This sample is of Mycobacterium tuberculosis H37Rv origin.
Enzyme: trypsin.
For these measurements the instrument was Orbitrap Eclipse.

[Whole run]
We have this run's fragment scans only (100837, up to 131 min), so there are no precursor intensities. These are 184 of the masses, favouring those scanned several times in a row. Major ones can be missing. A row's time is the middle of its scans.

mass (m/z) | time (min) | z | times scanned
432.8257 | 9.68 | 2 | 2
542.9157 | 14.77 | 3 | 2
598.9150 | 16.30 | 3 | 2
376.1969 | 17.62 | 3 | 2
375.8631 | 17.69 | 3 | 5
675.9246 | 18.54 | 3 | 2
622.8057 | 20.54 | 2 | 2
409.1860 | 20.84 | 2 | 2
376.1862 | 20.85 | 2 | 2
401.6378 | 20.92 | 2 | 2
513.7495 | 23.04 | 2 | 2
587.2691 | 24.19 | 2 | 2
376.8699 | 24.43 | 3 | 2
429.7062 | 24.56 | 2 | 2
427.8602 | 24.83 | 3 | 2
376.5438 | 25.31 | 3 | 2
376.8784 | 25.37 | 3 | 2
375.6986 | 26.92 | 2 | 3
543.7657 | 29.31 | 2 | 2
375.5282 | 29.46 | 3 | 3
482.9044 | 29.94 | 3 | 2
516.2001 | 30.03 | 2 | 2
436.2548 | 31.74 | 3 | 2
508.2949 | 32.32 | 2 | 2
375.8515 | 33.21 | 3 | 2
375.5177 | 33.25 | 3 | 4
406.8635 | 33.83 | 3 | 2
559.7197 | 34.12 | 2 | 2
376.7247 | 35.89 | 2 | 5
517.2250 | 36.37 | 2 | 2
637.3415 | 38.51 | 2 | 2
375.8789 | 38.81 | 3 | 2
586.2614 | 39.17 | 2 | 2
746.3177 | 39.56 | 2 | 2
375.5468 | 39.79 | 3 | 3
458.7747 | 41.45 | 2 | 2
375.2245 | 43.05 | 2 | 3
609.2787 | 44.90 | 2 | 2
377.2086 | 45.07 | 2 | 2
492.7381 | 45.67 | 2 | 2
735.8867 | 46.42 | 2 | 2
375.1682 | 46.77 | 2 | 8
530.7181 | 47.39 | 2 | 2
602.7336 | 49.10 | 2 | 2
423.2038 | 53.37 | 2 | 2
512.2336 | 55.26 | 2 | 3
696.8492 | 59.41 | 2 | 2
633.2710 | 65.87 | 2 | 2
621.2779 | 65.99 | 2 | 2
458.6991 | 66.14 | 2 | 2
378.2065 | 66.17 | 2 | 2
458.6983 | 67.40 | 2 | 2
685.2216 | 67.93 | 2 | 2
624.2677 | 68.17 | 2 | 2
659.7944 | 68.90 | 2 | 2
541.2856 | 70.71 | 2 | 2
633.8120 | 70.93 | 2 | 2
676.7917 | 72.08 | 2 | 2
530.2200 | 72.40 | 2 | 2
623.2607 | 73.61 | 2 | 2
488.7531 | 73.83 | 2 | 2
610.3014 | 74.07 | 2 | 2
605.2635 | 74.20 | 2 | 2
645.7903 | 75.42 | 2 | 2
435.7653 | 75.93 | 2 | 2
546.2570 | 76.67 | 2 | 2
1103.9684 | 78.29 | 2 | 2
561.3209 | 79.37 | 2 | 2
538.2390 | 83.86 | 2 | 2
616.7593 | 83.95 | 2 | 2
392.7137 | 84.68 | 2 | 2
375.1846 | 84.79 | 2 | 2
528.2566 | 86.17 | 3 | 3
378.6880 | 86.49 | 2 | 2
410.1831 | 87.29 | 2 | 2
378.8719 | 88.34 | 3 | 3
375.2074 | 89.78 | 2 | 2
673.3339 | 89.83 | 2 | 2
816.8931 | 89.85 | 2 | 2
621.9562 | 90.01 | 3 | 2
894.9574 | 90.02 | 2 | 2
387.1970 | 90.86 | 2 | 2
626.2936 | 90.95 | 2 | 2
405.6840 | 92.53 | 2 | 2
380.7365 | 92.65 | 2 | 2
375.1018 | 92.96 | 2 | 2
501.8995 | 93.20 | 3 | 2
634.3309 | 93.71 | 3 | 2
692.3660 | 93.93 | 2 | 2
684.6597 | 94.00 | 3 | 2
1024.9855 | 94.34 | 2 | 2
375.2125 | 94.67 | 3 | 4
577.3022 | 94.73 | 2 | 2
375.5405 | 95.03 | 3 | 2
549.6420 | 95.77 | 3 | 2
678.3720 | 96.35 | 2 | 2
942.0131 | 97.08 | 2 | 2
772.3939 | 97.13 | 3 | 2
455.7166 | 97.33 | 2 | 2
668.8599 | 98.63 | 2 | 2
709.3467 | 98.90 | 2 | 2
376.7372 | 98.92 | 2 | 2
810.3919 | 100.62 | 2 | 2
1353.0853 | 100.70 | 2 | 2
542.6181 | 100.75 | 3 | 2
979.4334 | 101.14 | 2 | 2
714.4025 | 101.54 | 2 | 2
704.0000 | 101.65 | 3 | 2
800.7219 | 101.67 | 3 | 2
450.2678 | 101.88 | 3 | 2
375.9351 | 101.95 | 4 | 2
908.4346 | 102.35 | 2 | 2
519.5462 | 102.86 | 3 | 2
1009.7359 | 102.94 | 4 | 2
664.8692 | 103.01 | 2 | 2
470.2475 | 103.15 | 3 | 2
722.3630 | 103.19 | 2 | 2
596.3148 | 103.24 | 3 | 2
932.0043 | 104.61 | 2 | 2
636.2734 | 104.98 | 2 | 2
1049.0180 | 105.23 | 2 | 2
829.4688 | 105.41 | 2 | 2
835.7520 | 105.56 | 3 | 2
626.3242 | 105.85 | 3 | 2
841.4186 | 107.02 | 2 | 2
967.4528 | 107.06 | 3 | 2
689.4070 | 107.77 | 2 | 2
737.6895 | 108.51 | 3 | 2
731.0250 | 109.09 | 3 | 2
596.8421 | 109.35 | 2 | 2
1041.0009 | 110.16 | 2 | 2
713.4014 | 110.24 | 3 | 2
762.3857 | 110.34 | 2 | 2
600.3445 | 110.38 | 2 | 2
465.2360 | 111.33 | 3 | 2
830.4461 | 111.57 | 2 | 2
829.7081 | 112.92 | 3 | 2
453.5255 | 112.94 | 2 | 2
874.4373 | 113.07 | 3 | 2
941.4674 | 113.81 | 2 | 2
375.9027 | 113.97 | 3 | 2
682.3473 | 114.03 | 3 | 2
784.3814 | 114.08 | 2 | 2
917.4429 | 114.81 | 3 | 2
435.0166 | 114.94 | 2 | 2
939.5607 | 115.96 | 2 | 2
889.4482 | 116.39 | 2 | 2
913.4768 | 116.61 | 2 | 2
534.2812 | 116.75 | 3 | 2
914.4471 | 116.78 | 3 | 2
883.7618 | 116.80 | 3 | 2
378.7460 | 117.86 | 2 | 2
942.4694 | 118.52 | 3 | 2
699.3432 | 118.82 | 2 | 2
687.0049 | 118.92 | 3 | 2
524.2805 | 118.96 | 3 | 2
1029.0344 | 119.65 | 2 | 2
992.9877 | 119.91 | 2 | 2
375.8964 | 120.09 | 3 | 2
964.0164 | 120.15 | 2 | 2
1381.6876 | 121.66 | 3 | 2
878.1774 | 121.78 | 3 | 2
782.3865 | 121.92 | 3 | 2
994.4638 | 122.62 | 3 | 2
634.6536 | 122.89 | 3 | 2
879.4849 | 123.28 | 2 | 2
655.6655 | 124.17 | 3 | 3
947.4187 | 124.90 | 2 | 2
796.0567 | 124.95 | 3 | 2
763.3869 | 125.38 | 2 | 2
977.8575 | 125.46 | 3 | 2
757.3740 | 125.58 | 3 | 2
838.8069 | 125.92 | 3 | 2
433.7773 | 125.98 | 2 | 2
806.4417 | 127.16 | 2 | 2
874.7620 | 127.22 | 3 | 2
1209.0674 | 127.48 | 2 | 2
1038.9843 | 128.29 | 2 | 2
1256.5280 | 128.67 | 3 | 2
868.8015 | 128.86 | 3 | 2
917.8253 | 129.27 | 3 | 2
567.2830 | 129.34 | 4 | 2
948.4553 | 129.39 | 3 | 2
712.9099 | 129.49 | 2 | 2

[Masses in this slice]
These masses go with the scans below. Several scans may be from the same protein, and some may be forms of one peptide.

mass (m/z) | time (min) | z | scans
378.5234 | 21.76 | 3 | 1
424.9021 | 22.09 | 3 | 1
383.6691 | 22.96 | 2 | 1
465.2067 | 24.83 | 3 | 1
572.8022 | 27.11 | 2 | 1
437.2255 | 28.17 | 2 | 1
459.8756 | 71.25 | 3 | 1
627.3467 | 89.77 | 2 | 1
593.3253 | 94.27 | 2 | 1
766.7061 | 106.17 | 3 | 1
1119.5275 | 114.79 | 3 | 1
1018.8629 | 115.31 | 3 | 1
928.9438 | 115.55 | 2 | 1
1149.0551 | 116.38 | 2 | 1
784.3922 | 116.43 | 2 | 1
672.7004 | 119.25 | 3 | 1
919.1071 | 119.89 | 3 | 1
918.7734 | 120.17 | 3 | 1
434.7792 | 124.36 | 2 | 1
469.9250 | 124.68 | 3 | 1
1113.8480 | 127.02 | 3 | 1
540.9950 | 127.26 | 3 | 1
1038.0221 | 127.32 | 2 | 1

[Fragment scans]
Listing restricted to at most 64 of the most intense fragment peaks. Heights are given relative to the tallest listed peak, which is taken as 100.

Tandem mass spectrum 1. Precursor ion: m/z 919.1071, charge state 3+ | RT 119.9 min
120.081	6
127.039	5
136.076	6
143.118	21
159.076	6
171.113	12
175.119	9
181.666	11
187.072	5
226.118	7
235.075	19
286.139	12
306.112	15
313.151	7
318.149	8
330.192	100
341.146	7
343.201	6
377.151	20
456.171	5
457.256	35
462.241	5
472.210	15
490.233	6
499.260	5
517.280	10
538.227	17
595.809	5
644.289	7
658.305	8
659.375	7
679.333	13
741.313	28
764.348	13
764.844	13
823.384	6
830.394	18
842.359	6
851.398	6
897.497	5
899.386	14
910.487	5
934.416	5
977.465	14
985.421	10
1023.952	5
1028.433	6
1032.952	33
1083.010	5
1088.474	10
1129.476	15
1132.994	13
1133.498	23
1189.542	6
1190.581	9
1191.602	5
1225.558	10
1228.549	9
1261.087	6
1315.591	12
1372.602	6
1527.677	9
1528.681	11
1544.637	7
Candidates: {"AVDADTAGLVLLAGDGSVTEGTPGDC[+57.0215]HR selected as M+1": "confident"}
Assignments: 741.313 -> y(6); 143.118 -> a(2); 1129.476 -> y(10); 472.210 -> b(5); 899.386 -> y(8); 286.139 -> b(3); 171.113 -> b(2); 1315.591 -> y(12); 175.119 -> y(1); 1190.581 -> y(24)-H2O^2; 1228.549 -> y(11); 658.305 -> y(12)^2; 1544.637 -> y(15); 644.289 -> b(7); 313.151 -> int(GTPG); 1372.602 -> y(13); 842.359 -> y(7); 1028.433 -> y(9); 343.201 -> int(TAGL); 1083.010 -> y(22)-NH3^2

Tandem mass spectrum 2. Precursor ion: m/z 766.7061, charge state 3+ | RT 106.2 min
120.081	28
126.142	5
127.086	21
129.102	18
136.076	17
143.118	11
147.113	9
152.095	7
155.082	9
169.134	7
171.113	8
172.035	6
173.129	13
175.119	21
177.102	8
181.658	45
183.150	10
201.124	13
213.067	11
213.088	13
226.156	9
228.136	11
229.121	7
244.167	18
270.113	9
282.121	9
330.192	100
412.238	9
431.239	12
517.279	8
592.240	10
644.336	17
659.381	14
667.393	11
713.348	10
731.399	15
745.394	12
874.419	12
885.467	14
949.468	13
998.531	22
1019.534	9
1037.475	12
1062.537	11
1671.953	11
Candidates: {"MLSVVPLMAGGGM[+15.9949]YETGAGGSAPK selected as M+1": "possible", "MLSVVPLM[+15.9949]AGGGMYETGAGGSAPK selected as M+1": "possible"}
Too few site-determining ions to place the modification firmly.
Assignments for the first candidate: 129.102 -> y(1)-H2O; 244.167 -> y(2); 644.336 -> y(8); 136.076 -> imm Y; 745.394 -> y(9); 874.419 -> y(10); 431.239 -> b(4); 1037.475 -> y(11); 226.156 -> y(2)-H2O; 147.113 -> y(1)

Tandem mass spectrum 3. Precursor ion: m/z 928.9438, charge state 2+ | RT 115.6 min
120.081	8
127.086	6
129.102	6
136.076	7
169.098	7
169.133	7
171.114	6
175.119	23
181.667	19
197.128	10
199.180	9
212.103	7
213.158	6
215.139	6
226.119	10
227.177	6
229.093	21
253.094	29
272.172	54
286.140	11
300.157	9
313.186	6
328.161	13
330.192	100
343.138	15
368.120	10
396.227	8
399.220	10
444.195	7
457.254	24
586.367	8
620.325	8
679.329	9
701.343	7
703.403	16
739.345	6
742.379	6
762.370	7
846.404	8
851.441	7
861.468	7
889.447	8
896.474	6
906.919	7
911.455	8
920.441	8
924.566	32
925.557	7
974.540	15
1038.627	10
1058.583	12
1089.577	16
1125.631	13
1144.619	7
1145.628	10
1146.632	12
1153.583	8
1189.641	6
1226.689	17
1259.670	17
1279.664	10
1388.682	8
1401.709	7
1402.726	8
Candidates: {"DHDTEGLDIQIMSQVR": "confident"}
Assignments: 253.094 -> b(2); 175.119 -> y(1); 1259.670 -> y(11); 1089.577 -> y(9); 974.540 -> y(8); 368.120 -> b(3); 620.325 -> y(5); 920.441 -> prec-NH3^2; 861.468 -> y(7)
Another precursor seems to contribute: NNNLPLANPVNPTSITSNPQILLANR, 3+, precursor 929.17. Ions: 229.093 -> b(2); 343.138 -> b(3); 586.367 -> y(5); 851.441 -> b(8); 924.566 -> y(8); 1226.689 -> y(11)

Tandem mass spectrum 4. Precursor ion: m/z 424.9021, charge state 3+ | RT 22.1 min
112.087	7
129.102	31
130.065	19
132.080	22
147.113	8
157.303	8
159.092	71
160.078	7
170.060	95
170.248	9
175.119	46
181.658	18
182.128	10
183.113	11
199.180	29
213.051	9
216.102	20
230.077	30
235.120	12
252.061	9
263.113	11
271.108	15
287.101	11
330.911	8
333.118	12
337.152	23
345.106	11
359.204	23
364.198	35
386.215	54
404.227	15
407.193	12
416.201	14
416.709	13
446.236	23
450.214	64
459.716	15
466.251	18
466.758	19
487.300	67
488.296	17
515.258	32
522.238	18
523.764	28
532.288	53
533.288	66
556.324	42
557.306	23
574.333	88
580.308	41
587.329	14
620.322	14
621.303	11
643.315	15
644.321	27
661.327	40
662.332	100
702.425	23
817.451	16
Candidates: {"LLDNDKSPSRK": "confident"}
Assignments: 574.333 -> y(5); 487.300 -> y(4); 556.324 -> y(5)-H2O; 580.308 -> y(10)^2; 515.258 -> y(9)-NH3^2; 129.102 -> y(1)-H2O; 199.180 -> a(2); 523.764 -> y(9)^2; 702.425 -> y(6); 557.306 -> y(5)-NH3; 466.251 -> y(8)^2; 817.451 -> y(7); 345.106 -> int(DND); 147.113 -> y(1); 112.087 -> imm R-NH3

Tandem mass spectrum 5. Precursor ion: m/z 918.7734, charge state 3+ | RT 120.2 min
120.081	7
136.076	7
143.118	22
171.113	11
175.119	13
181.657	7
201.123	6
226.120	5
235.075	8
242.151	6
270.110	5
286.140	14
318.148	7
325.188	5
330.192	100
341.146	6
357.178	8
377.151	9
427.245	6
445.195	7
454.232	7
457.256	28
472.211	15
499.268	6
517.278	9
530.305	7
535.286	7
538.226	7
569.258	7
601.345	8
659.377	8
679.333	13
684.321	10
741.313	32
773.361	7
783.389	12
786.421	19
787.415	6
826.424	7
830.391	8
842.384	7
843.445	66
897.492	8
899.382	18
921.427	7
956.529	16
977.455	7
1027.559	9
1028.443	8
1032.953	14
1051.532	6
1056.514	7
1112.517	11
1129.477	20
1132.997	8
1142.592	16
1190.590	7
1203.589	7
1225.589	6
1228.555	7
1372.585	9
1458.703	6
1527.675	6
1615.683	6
Candidates: {"AVDADTAGLVLLAGDGSVTEGTPGDC[+57.0215]HR": "probable"}
Assignments: 741.313 -> y(6); 143.118 -> a(2); 1129.477 -> y(10); 899.382 -> y(8); 472.211 -> b(5); 286.140 -> b(3); 175.119 -> y(1); 171.113 -> b(2); 1372.585 -> y(13); 357.178 -> b(4); 1228.555 -> y(11); 921.427 -> y(18)^2; 1615.683 -> y(16); 242.151 -> int(AGL); 270.110 -> int(PGD)
Another precursor seems to contribute: TDIDPAAVDDVIAGC[+57.0215]VDAIGGQAGNIAR, 3+, precursor 918.79. Ions: 445.195 -> b(4); 530.305 -> y(5); 601.345 -> y(6); 684.321 -> b(7); 783.389 -> b(8); 786.421 -> y(8); 843.445 -> y(9); 956.529 -> y(10); 1112.517 -> b(11); 1142.592 -> y(12)

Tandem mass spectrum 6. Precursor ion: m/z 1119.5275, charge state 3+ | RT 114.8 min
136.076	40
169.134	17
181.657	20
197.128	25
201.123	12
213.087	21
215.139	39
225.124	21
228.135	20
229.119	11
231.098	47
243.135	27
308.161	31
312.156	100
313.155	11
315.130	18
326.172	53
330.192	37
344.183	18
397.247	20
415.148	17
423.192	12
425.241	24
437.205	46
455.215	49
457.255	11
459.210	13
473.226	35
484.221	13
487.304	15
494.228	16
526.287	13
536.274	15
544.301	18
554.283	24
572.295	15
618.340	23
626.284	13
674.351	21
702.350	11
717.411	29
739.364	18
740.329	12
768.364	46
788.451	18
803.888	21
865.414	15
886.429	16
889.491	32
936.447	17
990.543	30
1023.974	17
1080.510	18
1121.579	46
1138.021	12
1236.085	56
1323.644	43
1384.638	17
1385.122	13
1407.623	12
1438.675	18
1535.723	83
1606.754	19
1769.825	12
Candidates: {"ELTEVQGEPVDIGGYYAPDSDMTTAVMRPSK": "confident"}
Assignments: 312.156 -> int(PVD); 1535.723 -> y(14); 1236.085 -> y(23)^2; 326.172 -> b(3)-H2O; 455.215 -> b(4)-H2O; 231.098 -> int(TE); 1121.579 -> y(10); 768.364 -> y(14)^2; 1323.644 -> y(12); 136.076 -> imm Y; 215.139 -> a(2); 473.226 -> b(4); 889.491 -> y(8); 990.543 -> y(9); 717.411 -> y(6); 243.135 -> b(2); 197.128 -> int(PV); 554.283 -> b(5)-H2O; 425.241 -> int(PVDI); 618.340 -> y(5); 225.124 -> b(2)-H2O; 213.087 -> int(PD); 803.888 -> y(15)^2; 228.135 -> int(VQ); 1606.754 -> y(15); 1438.675 -> y(13); 344.183 -> b(3); 739.364 -> b(7)-H2O; 1080.510 -> y(20)^2; 544.301 -> a(5); 788.451 -> y(7); 315.130 -> int(QGE); 1384.638 -> y(26)-NH3^2; 169.134 -> int(PV-CO); 1023.974 -> y(19)^2; 415.148 -> int(PDSD); 886.429 -> b(8); 572.295 -> b(5); 487.304 -> y(4); 201.123 -> int(EV-CO); 1769.825 -> y(16); 1138.021 -> y(21)^2; 229.119 -> int(EV)

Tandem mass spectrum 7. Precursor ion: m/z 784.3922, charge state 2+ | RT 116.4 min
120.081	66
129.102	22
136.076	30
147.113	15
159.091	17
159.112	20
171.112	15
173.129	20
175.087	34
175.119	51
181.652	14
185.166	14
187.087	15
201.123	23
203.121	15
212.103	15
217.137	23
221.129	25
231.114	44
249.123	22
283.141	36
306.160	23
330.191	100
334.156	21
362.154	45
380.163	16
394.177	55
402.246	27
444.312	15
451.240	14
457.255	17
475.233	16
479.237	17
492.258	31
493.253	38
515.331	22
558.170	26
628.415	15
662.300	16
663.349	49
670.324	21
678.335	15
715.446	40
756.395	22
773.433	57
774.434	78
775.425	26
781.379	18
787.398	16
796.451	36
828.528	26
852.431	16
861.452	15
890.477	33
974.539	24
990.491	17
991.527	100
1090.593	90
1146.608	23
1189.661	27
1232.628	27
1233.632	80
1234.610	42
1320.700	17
Candidates: {"FWSGDSLPLAPGYR selected as M+2": "possible"}
Assignments: 1233.632 -> y(12) 13C; 774.434 -> y(7) 13C; 120.081 -> imm F; 773.433 -> y(7); 175.119 -> y(1); 492.258 -> y(4); 136.076 -> imm Y; 1232.628 -> y(12); 306.160 -> a(2); 334.156 -> b(2); 159.091 -> imm W; 475.233 -> y(4)-NH3

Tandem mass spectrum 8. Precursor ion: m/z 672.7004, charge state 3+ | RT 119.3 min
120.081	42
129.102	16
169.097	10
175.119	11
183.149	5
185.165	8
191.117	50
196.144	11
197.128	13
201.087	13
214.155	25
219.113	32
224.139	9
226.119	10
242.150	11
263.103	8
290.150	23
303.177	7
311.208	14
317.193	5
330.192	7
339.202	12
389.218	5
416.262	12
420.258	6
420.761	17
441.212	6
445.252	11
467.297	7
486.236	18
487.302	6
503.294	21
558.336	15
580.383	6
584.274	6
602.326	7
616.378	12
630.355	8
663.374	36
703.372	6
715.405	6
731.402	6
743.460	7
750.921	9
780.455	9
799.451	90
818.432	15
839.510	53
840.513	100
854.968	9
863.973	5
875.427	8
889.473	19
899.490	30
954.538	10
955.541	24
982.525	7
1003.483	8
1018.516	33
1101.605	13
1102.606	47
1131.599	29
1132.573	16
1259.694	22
Candidates: {"AFAEPAGIKIEASDISVAAR": "confident"}
Assignments: 799.451 -> y(16)^2; 191.117 -> a(2); 120.081 -> imm F; 1018.516 -> y(10); 219.113 -> b(2); 899.490 -> y(18)^2; 1131.599 -> y(11); 290.150 -> b(3); 1259.694 -> y(12); 503.294 -> y(5); 889.473 -> y(9); 818.432 -> y(8); 201.087 -> int(AE); 616.378 -> y(6); 416.262 -> y(4); 339.202 -> int(PAGI); 175.119 -> y(1); 226.119 -> int(PAG); 169.097 -> int(PA); 854.968 -> y(17)-H2O^2; 750.921 -> y(15)^2; 630.355 -> y(12)^2; 467.297 -> int(PAGIK); 715.405 -> y(14)^2; 580.383 -> int(PAGIKI); 731.402 -> y(7); 863.973 -> y(17)^2; 317.193 -> y(3)
Another precursor seems to contribute: QLFDPALLAQAR, 2+, precursor 671.88. Ions: 242.150 -> b(2); 389.218 -> b(3); 445.252 -> y(4); 558.336 -> y(5); 839.510 -> y(8); 954.538 -> y(9); 1101.605 -> y(10)

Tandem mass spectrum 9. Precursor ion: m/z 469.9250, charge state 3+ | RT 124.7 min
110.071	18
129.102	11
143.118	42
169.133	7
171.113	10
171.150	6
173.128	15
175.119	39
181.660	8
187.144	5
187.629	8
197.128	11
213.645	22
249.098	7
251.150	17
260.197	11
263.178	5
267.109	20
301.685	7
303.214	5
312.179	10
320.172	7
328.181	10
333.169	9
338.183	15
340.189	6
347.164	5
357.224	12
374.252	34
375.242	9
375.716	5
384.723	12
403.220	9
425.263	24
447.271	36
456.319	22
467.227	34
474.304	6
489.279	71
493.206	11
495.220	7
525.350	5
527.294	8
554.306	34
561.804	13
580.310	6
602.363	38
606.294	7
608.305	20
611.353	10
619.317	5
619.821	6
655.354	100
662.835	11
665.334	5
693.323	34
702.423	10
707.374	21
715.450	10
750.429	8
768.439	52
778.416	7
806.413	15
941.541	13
Candidates: {"SLHEPEIIDAKR": "confident"}
Assignments: 489.279 -> y(4); 175.119 -> y(1); 602.363 -> y(5); 467.227 -> b(4); 374.252 -> y(3); 693.323 -> b(6); 110.071 -> imm H; 338.183 -> b(3); 173.128 -> a(2); 806.413 -> b(7); 941.541 -> y(8); 357.224 -> y(3)-NH3; 493.206 -> int(HEPE); 715.450 -> y(6); 403.220 -> y(10)^3; 187.629 -> y(3)^2; 301.685 -> y(5)^2; 320.172 -> b(3)-H2O; 778.416 -> a(7); 340.189 -> int(PEI); 303.214 -> y(2); 347.164 -> b(6)^2
Another precursor seems to contribute: GLLTELHR, 2+, precursor 469.77. Ions: 171.113 -> b(2); 312.179 -> y(2); 425.263 -> y(3); 554.306 -> y(4); 655.354 -> y(5); 768.439 -> y(6)

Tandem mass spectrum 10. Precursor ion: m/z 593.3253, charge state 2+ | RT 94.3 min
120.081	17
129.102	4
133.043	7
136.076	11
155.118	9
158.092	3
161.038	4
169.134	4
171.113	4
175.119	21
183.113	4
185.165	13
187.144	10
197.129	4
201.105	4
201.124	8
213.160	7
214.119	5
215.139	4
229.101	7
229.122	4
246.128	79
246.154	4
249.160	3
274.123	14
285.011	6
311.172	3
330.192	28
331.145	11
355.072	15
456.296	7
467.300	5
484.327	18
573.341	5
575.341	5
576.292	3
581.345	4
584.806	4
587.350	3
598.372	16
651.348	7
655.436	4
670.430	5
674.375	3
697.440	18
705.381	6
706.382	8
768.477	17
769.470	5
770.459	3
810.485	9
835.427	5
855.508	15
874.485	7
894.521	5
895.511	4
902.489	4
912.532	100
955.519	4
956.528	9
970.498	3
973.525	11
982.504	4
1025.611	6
Candidates: {"C[+57.0215]LGSAVNPVLR": "confident"}
Assignments: 912.532 -> y(9); 246.128 -> a(2); 175.119 -> y(1); 697.440 -> y(6); 484.327 -> y(4); 768.477 -> y(7); 598.372 -> y(5); 855.508 -> y(8); 274.123 -> b(2); 185.165 -> int(VL-CO); 331.145 -> b(3); 133.043 -> a(1); 213.160 -> int(VL); 1025.611 -> y(10); 467.300 -> y(4)-NH3; 214.119 -> int(VN); 894.521 -> y(9)-H2O; 197.129 -> int(PV); 171.113 -> int(LG); 895.511 -> y(9)-NH3; 581.345 -> y(5)-NH3; 169.134 -> int(PV-CO); 158.092 -> y(1)-NH3; 311.172 -> int(VNP)

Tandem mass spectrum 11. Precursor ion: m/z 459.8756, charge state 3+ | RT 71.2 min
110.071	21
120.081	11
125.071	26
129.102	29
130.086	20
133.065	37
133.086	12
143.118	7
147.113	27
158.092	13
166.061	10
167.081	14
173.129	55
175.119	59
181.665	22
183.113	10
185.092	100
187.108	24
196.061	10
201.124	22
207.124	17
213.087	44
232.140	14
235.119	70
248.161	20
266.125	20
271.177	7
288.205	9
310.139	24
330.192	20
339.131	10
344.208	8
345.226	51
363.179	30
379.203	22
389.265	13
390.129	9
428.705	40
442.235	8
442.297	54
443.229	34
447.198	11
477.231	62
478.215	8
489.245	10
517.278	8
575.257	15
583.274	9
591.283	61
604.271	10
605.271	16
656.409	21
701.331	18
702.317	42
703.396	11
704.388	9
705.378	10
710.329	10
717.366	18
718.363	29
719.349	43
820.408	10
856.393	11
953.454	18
Candidates: {"DPPDPHQPDMTK": "confident"}
Assignments: 185.092 -> a(2); 477.231 -> y(8)^2; 591.283 -> y(5); 213.087 -> b(2); 719.349 -> y(6); 702.317 -> y(6)-NH3; 428.705 -> y(7)^2; 363.179 -> int(PHQ); 129.102 -> y(1)-H2O; 147.113 -> y(1); 310.139 -> b(3); 379.203 -> y(3); 110.071 -> imm H; 248.161 -> y(2); 130.086 -> y(1)-NH3; 953.454 -> y(8); 701.331 -> y(6)-H2O; 575.257 -> int(PDPHQ); 856.393 -> y(7); 447.198 -> int(PDPH); 583.274 -> y(10)^2

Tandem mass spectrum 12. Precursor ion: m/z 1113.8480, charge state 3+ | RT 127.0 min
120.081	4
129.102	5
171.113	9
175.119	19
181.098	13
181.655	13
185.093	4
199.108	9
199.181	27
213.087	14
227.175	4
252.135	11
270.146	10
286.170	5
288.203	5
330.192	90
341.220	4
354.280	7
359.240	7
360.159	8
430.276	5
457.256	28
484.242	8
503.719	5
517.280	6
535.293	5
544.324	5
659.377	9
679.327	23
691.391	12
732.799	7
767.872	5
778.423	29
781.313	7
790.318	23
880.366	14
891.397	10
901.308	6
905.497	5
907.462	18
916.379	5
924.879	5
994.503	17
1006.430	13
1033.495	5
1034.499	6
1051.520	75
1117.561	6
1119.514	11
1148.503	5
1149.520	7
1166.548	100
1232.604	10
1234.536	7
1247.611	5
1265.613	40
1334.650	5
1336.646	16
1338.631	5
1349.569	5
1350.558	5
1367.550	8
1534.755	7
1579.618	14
Candidates: {"LLPDFYRPDDLDDDDPTAVDGSESFNAALR": "confident"}
Assignments: 1166.548 -> y(11); 1051.520 -> y(10); 1265.613 -> y(12); 778.423 -> y(7); 199.181 -> a(2); 175.119 -> y(1); 907.462 -> y(8); 994.503 -> y(9); 1336.646 -> y(13); 213.087 -> int(PD); 181.098 -> int(PT-H2O); 691.391 -> y(6); 252.135 -> int(PTA-H2O); 270.146 -> int(PTA); 1232.604 -> b(10); 199.108 -> int(PT); 171.113 -> int(AV); 360.159 -> int(PDF); 484.242 -> int(PTAVD); 1149.520 -> y(11)-NH3; 359.240 -> y(3); 1534.755 -> y(15); 1034.499 -> y(10)-NH3; 1117.561 -> b(9); 1033.495 -> y(10)-H2O; 430.276 -> y(4); 544.324 -> y(5); 767.872 -> y(15)^2; 288.203 -> y(2); 1247.611 -> y(12)-H2O; 905.497 -> b(7); 185.093 -> int(PD-CO); 120.081 -> imm F; 227.175 -> b(2)

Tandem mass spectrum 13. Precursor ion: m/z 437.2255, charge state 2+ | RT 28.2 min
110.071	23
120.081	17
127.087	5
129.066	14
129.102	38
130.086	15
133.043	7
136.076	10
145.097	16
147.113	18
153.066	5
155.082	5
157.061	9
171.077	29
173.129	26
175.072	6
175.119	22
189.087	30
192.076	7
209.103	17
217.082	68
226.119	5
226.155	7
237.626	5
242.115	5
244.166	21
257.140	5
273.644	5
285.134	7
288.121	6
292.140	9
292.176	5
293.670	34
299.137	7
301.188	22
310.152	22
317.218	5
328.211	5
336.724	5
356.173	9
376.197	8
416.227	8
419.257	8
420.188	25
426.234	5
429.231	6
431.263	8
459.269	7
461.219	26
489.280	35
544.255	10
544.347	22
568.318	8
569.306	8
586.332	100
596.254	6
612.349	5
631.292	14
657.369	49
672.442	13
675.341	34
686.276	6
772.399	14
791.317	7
Candidates: {"TDAPSNLR": "confident"}
Assignments: 586.332 -> y(5); 217.082 -> b(2); 657.369 -> y(6); 489.280 -> y(4); 293.670 -> y(5)^2; 189.087 -> a(2); 175.119 -> y(1); 772.399 -> y(7); 568.318 -> y(5)-H2O; 569.306 -> y(5)-NH3; 299.137 -> int(PSN); 288.121 -> b(3)
Another precursor seems to contribute: SDKLNGLK, 2+, precursor 437.75. Ions: 147.113 -> y(1); 317.218 -> y(3); 431.263 -> y(4); 544.347 -> y(5); 672.442 -> y(6)

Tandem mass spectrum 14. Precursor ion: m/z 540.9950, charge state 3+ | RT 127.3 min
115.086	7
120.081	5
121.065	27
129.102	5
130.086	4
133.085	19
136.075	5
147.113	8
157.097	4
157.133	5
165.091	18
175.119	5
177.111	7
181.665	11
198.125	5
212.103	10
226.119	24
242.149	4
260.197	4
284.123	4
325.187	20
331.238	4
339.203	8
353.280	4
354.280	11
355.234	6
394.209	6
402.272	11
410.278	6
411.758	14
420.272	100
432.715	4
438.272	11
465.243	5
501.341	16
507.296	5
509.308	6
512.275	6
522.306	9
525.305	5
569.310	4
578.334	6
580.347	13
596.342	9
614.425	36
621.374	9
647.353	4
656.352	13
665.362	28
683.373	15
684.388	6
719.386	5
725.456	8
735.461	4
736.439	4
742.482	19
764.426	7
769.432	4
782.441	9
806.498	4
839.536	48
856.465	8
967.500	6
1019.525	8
Candidates: {"LPNISASVPQLVAAIK": "confident"}
Assignments: 420.272 -> y(8)^2; 839.536 -> y(8); 614.425 -> y(6); 665.362 -> b(7)-H2O; 226.119 -> int(PQ); 325.187 -> b(3); 742.482 -> y(7); 501.341 -> y(5); 683.373 -> b(7); 411.758 -> y(8)-NH3^2; 580.347 -> int(PQLVAA); 402.272 -> y(4); 438.272 -> b(4); 212.103 -> int(PN); 782.441 -> b(8); 596.342 -> b(6); 339.203 -> int(PQL); 147.113 -> y(1); 725.456 -> y(7)-NH3; 764.426 -> b(8)-H2O; 410.278 -> a(4); 355.234 -> int(LVAA); 509.308 -> int(PQLVA); 578.334 -> b(6)-H2O; 198.125 -> int(PQ-CO); 525.305 -> b(5); 507.296 -> b(5)-H2O; 129.102 -> y(1)-H2O; 331.238 -> y(3); 260.197 -> y(2); 242.149 -> int(QL); 130.086 -> y(1)-NH3

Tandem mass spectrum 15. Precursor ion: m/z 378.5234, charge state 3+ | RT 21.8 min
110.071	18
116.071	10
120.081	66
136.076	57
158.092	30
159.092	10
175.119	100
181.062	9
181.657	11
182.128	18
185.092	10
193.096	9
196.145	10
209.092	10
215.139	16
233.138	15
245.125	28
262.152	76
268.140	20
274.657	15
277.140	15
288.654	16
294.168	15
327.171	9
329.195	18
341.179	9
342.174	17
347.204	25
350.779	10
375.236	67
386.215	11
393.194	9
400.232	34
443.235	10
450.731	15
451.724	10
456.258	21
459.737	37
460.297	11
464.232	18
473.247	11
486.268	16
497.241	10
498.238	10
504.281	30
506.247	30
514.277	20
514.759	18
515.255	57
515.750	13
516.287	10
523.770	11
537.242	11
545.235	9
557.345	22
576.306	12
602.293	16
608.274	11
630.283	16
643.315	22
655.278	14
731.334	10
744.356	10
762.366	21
Candidates: {"SQREEELSR": "confident"}
Assignments: 175.119 -> y(1); 262.152 -> y(2); 375.236 -> y(3); 515.255 -> y(8)-NH3^2; 459.737 -> y(7)^2; 158.092 -> y(1)-NH3; 504.281 -> y(4); 245.125 -> y(2)-NH3; 762.366 -> y(6); 514.759 -> y(8)-H2O^2; 602.293 -> a(5); 486.268 -> y(4)-H2O; 630.283 -> b(5); 450.731 -> y(7)-H2O^2; 523.770 -> y(8)^2; 744.356 -> y(6)-H2O
Another precursor seems to contribute: LEAGGGPR, 2+, precursor 378.70. Ions: 329.195 -> y(3); 386.215 -> y(4); 443.235 -> y(5); 514.277 -> y(6); 643.315 -> y(7)

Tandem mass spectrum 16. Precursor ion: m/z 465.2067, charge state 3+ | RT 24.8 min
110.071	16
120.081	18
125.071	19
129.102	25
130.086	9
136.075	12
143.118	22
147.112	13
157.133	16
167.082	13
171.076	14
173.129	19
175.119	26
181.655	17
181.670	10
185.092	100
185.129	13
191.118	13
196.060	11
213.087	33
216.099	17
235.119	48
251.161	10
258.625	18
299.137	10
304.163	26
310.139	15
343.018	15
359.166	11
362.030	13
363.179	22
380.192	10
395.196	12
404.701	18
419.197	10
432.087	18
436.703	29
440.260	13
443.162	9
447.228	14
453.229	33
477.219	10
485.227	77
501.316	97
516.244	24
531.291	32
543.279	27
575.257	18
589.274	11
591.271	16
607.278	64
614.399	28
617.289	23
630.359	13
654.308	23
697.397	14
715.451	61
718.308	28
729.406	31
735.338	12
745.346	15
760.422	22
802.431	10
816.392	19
Relative to scan 11, this peptide measures about 15.99 Da heavier. The peaks in common include scan 11's b(2), b(3) and y(1). Shifted by that mass, divided by the ion's charge: scan 11's y(3) to 395.196, y(5) to 607.278, y(6) to 735.338, y(7)^2 to 436.703, y(8)^2 to 485.227.
Candidates: {"DPPDPHQPDM[+15.9949]TK": "confident"}
Assignments: 185.092 -> a(2); 485.227 -> y(8)^2; 607.278 -> y(5); 213.087 -> b(2); 453.229 -> y(8)-CH4SO^2; 436.703 -> y(7)^2; 718.308 -> y(6)-NH3; 543.279 -> y(5)-CH4SO; 129.102 -> y(1)-H2O; 363.179 -> int(PHQ); 575.257 -> int(PDPHQ); 404.701 -> y(7)-CH4SO^2; 110.071 -> imm H; 591.271 -> y(10)^2; 310.139 -> b(3); 147.112 -> y(1); 735.338 -> y(6); 395.196 -> y(3); 359.166 -> y(6)-H2O^2; 589.274 -> y(5)-H2O; 130.086 -> y(1)-NH3

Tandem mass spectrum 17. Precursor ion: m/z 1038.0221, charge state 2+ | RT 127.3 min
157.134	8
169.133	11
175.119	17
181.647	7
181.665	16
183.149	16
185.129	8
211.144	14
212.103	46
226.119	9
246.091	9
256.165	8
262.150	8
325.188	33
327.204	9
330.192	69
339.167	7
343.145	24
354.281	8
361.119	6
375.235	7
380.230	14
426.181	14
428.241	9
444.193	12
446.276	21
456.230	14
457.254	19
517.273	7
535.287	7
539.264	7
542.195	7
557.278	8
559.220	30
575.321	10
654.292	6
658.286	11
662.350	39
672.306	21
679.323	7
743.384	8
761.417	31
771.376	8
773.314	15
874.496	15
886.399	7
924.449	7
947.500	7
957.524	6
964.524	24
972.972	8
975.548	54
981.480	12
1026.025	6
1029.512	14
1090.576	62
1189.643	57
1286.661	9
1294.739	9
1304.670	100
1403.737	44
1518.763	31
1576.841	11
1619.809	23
Candidates: {"LPNMTDVDVDTIVSEAISR": "confident"}
Assignments: 1304.670 -> y(12); 1090.576 -> y(10); 1189.643 -> y(11); 975.548 -> y(9); 212.103 -> int(PN); 1403.737 -> y(13); 662.350 -> y(6); 325.188 -> b(3); 761.417 -> y(7); 1518.763 -> y(14); 559.220 -> int(PNMTD); 343.145 -> int(PNM); 1619.809 -> y(15); 446.276 -> y(4); 672.306 -> b(6); 175.119 -> y(1); 183.149 -> a(2); 874.496 -> y(8); 456.230 -> b(4); 211.144 -> b(2); 1029.512 -> prec-NH3^2; 444.193 -> int(PNMT); 981.480 -> y(18)^2; 658.286 -> int(PNMTDV); 575.321 -> y(5); 1286.661 -> y(12)-H2O; 246.091 -> int(NM); 557.278 -> b(5); 185.129 -> int(AI); 157.134 -> int(AI-CO); 262.150 -> y(2); 972.972 -> y(18)-NH3^2; 771.376 -> b(7); 375.235 -> y(3); 886.399 -> b(8); 539.264 -> b(5)-H2O; 924.449 -> y(17)-NH3^2; 957.524 -> y(9)-H2O; 654.292 -> b(6)-H2O

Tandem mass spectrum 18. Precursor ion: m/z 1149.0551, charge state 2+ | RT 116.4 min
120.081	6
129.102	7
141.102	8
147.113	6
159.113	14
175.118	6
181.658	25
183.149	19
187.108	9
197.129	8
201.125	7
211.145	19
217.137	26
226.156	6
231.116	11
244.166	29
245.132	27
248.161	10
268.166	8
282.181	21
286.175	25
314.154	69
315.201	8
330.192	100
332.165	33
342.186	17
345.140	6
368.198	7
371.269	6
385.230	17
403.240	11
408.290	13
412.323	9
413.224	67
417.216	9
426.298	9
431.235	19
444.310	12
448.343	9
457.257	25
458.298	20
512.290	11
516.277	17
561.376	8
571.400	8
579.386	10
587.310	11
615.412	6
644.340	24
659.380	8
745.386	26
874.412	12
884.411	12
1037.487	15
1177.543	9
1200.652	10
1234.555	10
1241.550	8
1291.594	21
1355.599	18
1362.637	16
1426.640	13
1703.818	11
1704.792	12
Candidates: {"MLSVVPLMAGGGM[+15.9949]YETGAGGSAPK": "confident"}
Assignments: 314.154 -> b(3)-H2O; 413.224 -> b(4)-H2O; 332.165 -> b(3); 244.166 -> y(2); 245.132 -> b(2); 217.137 -> a(2); 745.386 -> y(9); 286.175 -> int(SVV); 644.340 -> y(8); 1291.594 -> y(15)-CH4SO; 211.145 -> int(PL); 183.149 -> int(PL-CO); 431.235 -> b(4); 1355.599 -> y(15); 516.277 -> y(6); 342.186 -> int(PLM); 1362.637 -> y(16)-CH4SO; 1037.487 -> y(11); 159.113 -> int(SV-CO); 1426.640 -> y(16); 884.411 -> y(19)^2; 874.412 -> y(10); 1703.818 -> y(19)-CH4SO; 512.290 -> b(5)-H2O; 587.310 -> y(7); 403.240 -> a(4); 187.108 -> int(SV); 1177.543 -> y(13)-CH4SO; 268.166 -> int(SVV-H2O); 1241.550 -> y(13); 315.201 -> y(3); 197.129 -> int(VP); 129.102 -> y(1)-H2O; 201.125 -> int(LS); 226.156 -> y(2)-H2O; 147.113 -> y(1)

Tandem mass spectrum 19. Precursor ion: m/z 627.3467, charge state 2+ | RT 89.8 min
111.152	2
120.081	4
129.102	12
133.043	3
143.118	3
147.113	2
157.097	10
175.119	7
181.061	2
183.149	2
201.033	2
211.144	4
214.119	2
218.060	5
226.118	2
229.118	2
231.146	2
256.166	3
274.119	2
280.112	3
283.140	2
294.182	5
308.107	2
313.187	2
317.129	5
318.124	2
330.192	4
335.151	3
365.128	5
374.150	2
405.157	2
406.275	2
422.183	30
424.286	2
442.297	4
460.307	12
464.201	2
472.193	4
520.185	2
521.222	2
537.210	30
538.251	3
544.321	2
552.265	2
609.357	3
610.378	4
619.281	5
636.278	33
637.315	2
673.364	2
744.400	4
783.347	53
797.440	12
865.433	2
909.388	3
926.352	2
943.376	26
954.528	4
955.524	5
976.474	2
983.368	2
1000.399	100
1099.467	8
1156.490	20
Candidates: {"AVEPLAEAGAVAR": "probable"}
Assignments: 175.119 -> y(1); 954.528 -> y(10); 744.400 -> y(8); 143.118 -> a(2); 544.321 -> y(6); 673.364 -> y(7)
Another precursor seems to contribute: VGVGC[+57.0215]FVDSC[+57.0215]R, 2+, precursor 628.28. Ions: 157.097 -> b(2); 256.166 -> b(3); 313.187 -> b(4); 335.151 -> y(2); 422.183 -> y(3); 537.210 -> y(4); 636.278 -> y(5); 783.347 -> y(6); 943.376 -> y(7); 1000.399 -> y(8); 1099.467 -> y(9); 1156.490 -> y(10)

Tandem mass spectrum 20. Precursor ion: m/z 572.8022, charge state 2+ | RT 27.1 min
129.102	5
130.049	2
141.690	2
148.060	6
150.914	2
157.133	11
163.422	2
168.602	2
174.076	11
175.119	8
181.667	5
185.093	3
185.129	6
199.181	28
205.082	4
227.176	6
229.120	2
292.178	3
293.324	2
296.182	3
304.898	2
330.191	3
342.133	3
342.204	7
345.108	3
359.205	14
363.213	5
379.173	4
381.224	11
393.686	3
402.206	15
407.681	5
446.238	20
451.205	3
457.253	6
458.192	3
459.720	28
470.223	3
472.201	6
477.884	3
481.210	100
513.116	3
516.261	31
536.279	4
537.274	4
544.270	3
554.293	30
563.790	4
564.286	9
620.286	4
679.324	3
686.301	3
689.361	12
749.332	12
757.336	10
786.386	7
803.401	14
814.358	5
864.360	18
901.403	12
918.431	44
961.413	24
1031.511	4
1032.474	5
Compared with scan 4, the neutral mass is about 128.09 Da lighter. Moved by the same mass, divided by the ion's charge: that scan's y(4) to 359.205 (y(3) here), y(5) to 446.238 (y(4) here), y(7) to 689.361 (y(6) here), y(8)^2 to 402.206 (y(7)^2 here), y(9)^2 to 459.720 (y(8)^2 here).
Candidates: {"LLDNDKSPSR": "confident"}
Assignments: 918.431 -> y(8); 516.261 -> y(9)^2; 199.181 -> a(2); 459.720 -> y(8)^2; 446.238 -> y(4); 402.206 -> y(7)^2; 359.205 -> y(3); 803.401 -> y(7); 901.403 -> y(8)-NH3; 689.361 -> y(6); 564.286 -> prec-NH3^2; 175.119 -> y(1); 342.204 -> b(3); 227.176 -> b(2); 1031.511 -> y(9); 458.192 -> int(LDND); 451.205 -> y(8)-NH3^2; 345.108 -> int(DND); 185.093 -> int(SP); 229.120 -> int(LD)

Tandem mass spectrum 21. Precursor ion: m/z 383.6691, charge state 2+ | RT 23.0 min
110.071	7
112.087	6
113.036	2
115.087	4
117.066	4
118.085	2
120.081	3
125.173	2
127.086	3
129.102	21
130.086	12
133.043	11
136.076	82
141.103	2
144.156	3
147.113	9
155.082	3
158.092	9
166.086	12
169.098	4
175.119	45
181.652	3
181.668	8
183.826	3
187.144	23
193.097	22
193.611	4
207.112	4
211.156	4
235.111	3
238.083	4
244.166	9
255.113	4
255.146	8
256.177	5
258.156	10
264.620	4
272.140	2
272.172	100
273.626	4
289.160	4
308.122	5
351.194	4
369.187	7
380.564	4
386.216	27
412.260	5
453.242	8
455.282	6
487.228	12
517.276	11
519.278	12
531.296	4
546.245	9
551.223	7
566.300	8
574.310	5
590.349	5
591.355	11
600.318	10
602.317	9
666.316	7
Candidates: {"GYC[+57.0215]PGGR": "probable"}
Assignments: 136.076 -> imm Y; 175.119 -> y(1); 386.216 -> y(4); 193.097 -> a(2); 133.043 -> imm C(cam); 158.092 -> y(1)-NH3; 546.245 -> y(5); 369.187 -> y(4)-NH3; 112.087 -> imm R-NH3; 193.611 -> y(4)^2; 289.160 -> y(3); 273.626 -> y(5)^2

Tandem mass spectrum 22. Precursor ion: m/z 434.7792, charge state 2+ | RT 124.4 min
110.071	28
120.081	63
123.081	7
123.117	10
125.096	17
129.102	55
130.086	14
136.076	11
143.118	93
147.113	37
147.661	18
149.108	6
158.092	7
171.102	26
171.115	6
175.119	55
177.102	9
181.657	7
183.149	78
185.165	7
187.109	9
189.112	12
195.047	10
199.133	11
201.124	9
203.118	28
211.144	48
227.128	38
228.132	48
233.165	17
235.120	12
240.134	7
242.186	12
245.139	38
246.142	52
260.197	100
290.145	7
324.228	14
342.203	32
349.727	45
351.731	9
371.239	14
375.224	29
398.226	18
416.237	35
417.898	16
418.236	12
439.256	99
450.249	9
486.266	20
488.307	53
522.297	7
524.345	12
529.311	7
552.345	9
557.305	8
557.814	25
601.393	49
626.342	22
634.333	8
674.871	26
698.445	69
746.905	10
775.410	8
Candidates: {"GLPLLDLK": "confident"}
Assignments: 260.197 -> y(2); 439.256 -> int(PLLD); 143.118 -> a(2); 698.445 -> y(6); 129.102 -> y(1)-H2O; 488.307 -> y(4); 601.393 -> y(5); 349.727 -> y(6)^2; 147.113 -> y(1); 342.203 -> int(LLD); 375.224 -> y(3); 324.228 -> int(LPL); 130.086 -> y(1)-NH3; 242.186 -> y(2)-H2O; 171.115 -> b(2)

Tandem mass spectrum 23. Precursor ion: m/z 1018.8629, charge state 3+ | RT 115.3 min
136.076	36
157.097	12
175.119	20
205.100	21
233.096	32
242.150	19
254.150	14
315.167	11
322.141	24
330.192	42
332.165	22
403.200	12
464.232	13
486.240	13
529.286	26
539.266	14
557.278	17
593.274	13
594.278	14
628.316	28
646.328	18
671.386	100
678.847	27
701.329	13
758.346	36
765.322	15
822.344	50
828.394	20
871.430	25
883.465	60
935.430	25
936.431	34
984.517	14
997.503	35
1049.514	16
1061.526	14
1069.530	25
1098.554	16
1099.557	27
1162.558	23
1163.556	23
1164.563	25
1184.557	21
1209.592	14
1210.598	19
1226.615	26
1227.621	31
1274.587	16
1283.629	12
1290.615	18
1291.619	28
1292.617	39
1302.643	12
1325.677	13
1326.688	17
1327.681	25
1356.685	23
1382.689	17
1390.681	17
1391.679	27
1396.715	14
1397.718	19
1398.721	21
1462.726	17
Candidates: {"IAAGYTVEGQALQLGTVVVDGEPDPSAQIR": "probable"}
Assignments: 671.386 -> y(6); 883.465 -> y(8); 136.076 -> imm Y; 1069.530 -> y(10); 322.141 -> int(GYT); 1398.721 -> b(14)-NH3; 1184.557 -> y(11); 175.119 -> y(1); 1382.689 -> y(13); 1462.726 -> y(29)-NH3^2; 1061.526 -> b(11); 1283.629 -> y(12)
Another precursor seems to contribute: TMVATAAVQNLLGGDEAM[+15.9949]AR, 2+, precursor 1018.00. Ions: 233.096 -> b(2); 332.165 -> b(3); 403.200 -> b(4); 464.232 -> y(4); 593.274 -> y(5); 646.328 -> b(7); 765.322 -> y(7); 822.344 -> y(8); 935.430 -> y(9); 1162.558 -> y(11); 1290.615 -> y(12)

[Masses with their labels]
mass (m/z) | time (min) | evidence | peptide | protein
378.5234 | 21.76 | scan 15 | SQREEELSR | senX3
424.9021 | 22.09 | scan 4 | LLDNDKSPSRK | icd-2
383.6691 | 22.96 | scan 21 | GYC[+57.0215]PGGR | Secreted protein (I6X8E6)
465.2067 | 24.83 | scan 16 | DPPDPHQPDM[+15.9949]TK | Secreted protein (I6X8E6)
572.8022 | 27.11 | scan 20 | LLDNDKSPSR | icd-2
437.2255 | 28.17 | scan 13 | TDAPSNLR | senX3
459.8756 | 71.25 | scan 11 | DPPDPHQPDMTK | Secreted protein (I6X8E6)
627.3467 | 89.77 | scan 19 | AVEPLAEAGAVAR | vapC51
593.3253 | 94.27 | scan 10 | C[+57.0215]LGSAVNPVLR | icd-2
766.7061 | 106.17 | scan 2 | MLSVVPLMAGGGM[+15.9949]YETGAGGSAPK selected as M+1 (site uncertain) | icd-2
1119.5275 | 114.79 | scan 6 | ELTEVQGEPVDIGGYYAPDSDMTTAVMRPSK | icd-2
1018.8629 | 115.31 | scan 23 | IAAGYTVEGQALQLGTVVVDGEPDPSAQIR | Conserved protein (I6Y0X6)
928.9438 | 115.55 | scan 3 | DHDTEGLDIQIMSQVR | icd-2
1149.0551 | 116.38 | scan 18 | MLSVVPLMAGGGM[+15.9949]YETGAGGSAPK | icd-2
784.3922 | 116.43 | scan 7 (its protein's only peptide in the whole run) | FWSGDSLPLAPGYR selected as M+2 (uncertain) | Conserved protein (O06570), if the peptide is right (rests on one peptide)
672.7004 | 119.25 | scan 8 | AFAEPAGIKIEASDISVAAR | icd-2
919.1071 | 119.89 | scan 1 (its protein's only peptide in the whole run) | AVDADTAGLVLLAGDGSVTEGTPGDC[+57.0215]HR selected as M+1 | fadE32 (rests on one peptide)
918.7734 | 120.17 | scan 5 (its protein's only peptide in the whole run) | AVDADTAGLVLLAGDGSVTEGTPGDC[+57.0215]HR | fadE32 (rests on one peptide)
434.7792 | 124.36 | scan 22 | GLPLLDLK | Conserved protein (I6Y0X6)
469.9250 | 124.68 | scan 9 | SLHEPEIIDAKR | aosR
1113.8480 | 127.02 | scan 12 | LLPDFYRPDDLDDDDPTAVDGSESFNAALR | aosR
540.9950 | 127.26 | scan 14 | LPNISASVPQLVAAIK | icd-2
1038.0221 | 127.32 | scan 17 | LPNMTDVDVDTIVSEAISR | senX3

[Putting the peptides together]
- Scans 2, 3, 4, 6, 8, 10, 14, 18 and 20: 8 peptides of Isocitrate dehydrogenase [NADP] 2 (icd-2, O53611). These scans cover residues 30-49, 85-100, 131-141, 511-526, 568-591, 643-653 and 704-734 of its 745 residues.
- Scans 9 and 12: 2 peptides of Oxidative stress regulator AosR (aosR, P9WM25). These scans cover residues 94-135 of its 218 residues.
- Scans 11, 16 and 21: 2 peptides of Secreted protein (Rv0061c, I6X8E6). These scans cover residues 29-47 of its 112 residues.
- Scans 13, 15 and 17: 3 peptides of Sensor-like histidine kinase SenX3 (senX3, P9WGK5). These scans cover residues 226-244, 258-265 and 402-410 of its 410 residues.
- Scans 22 and 23: 2 peptides of Conserved protein (Rv2510c, I6Y0X6). These scans cover residues 17-46 and 175-182 of its 533 residues.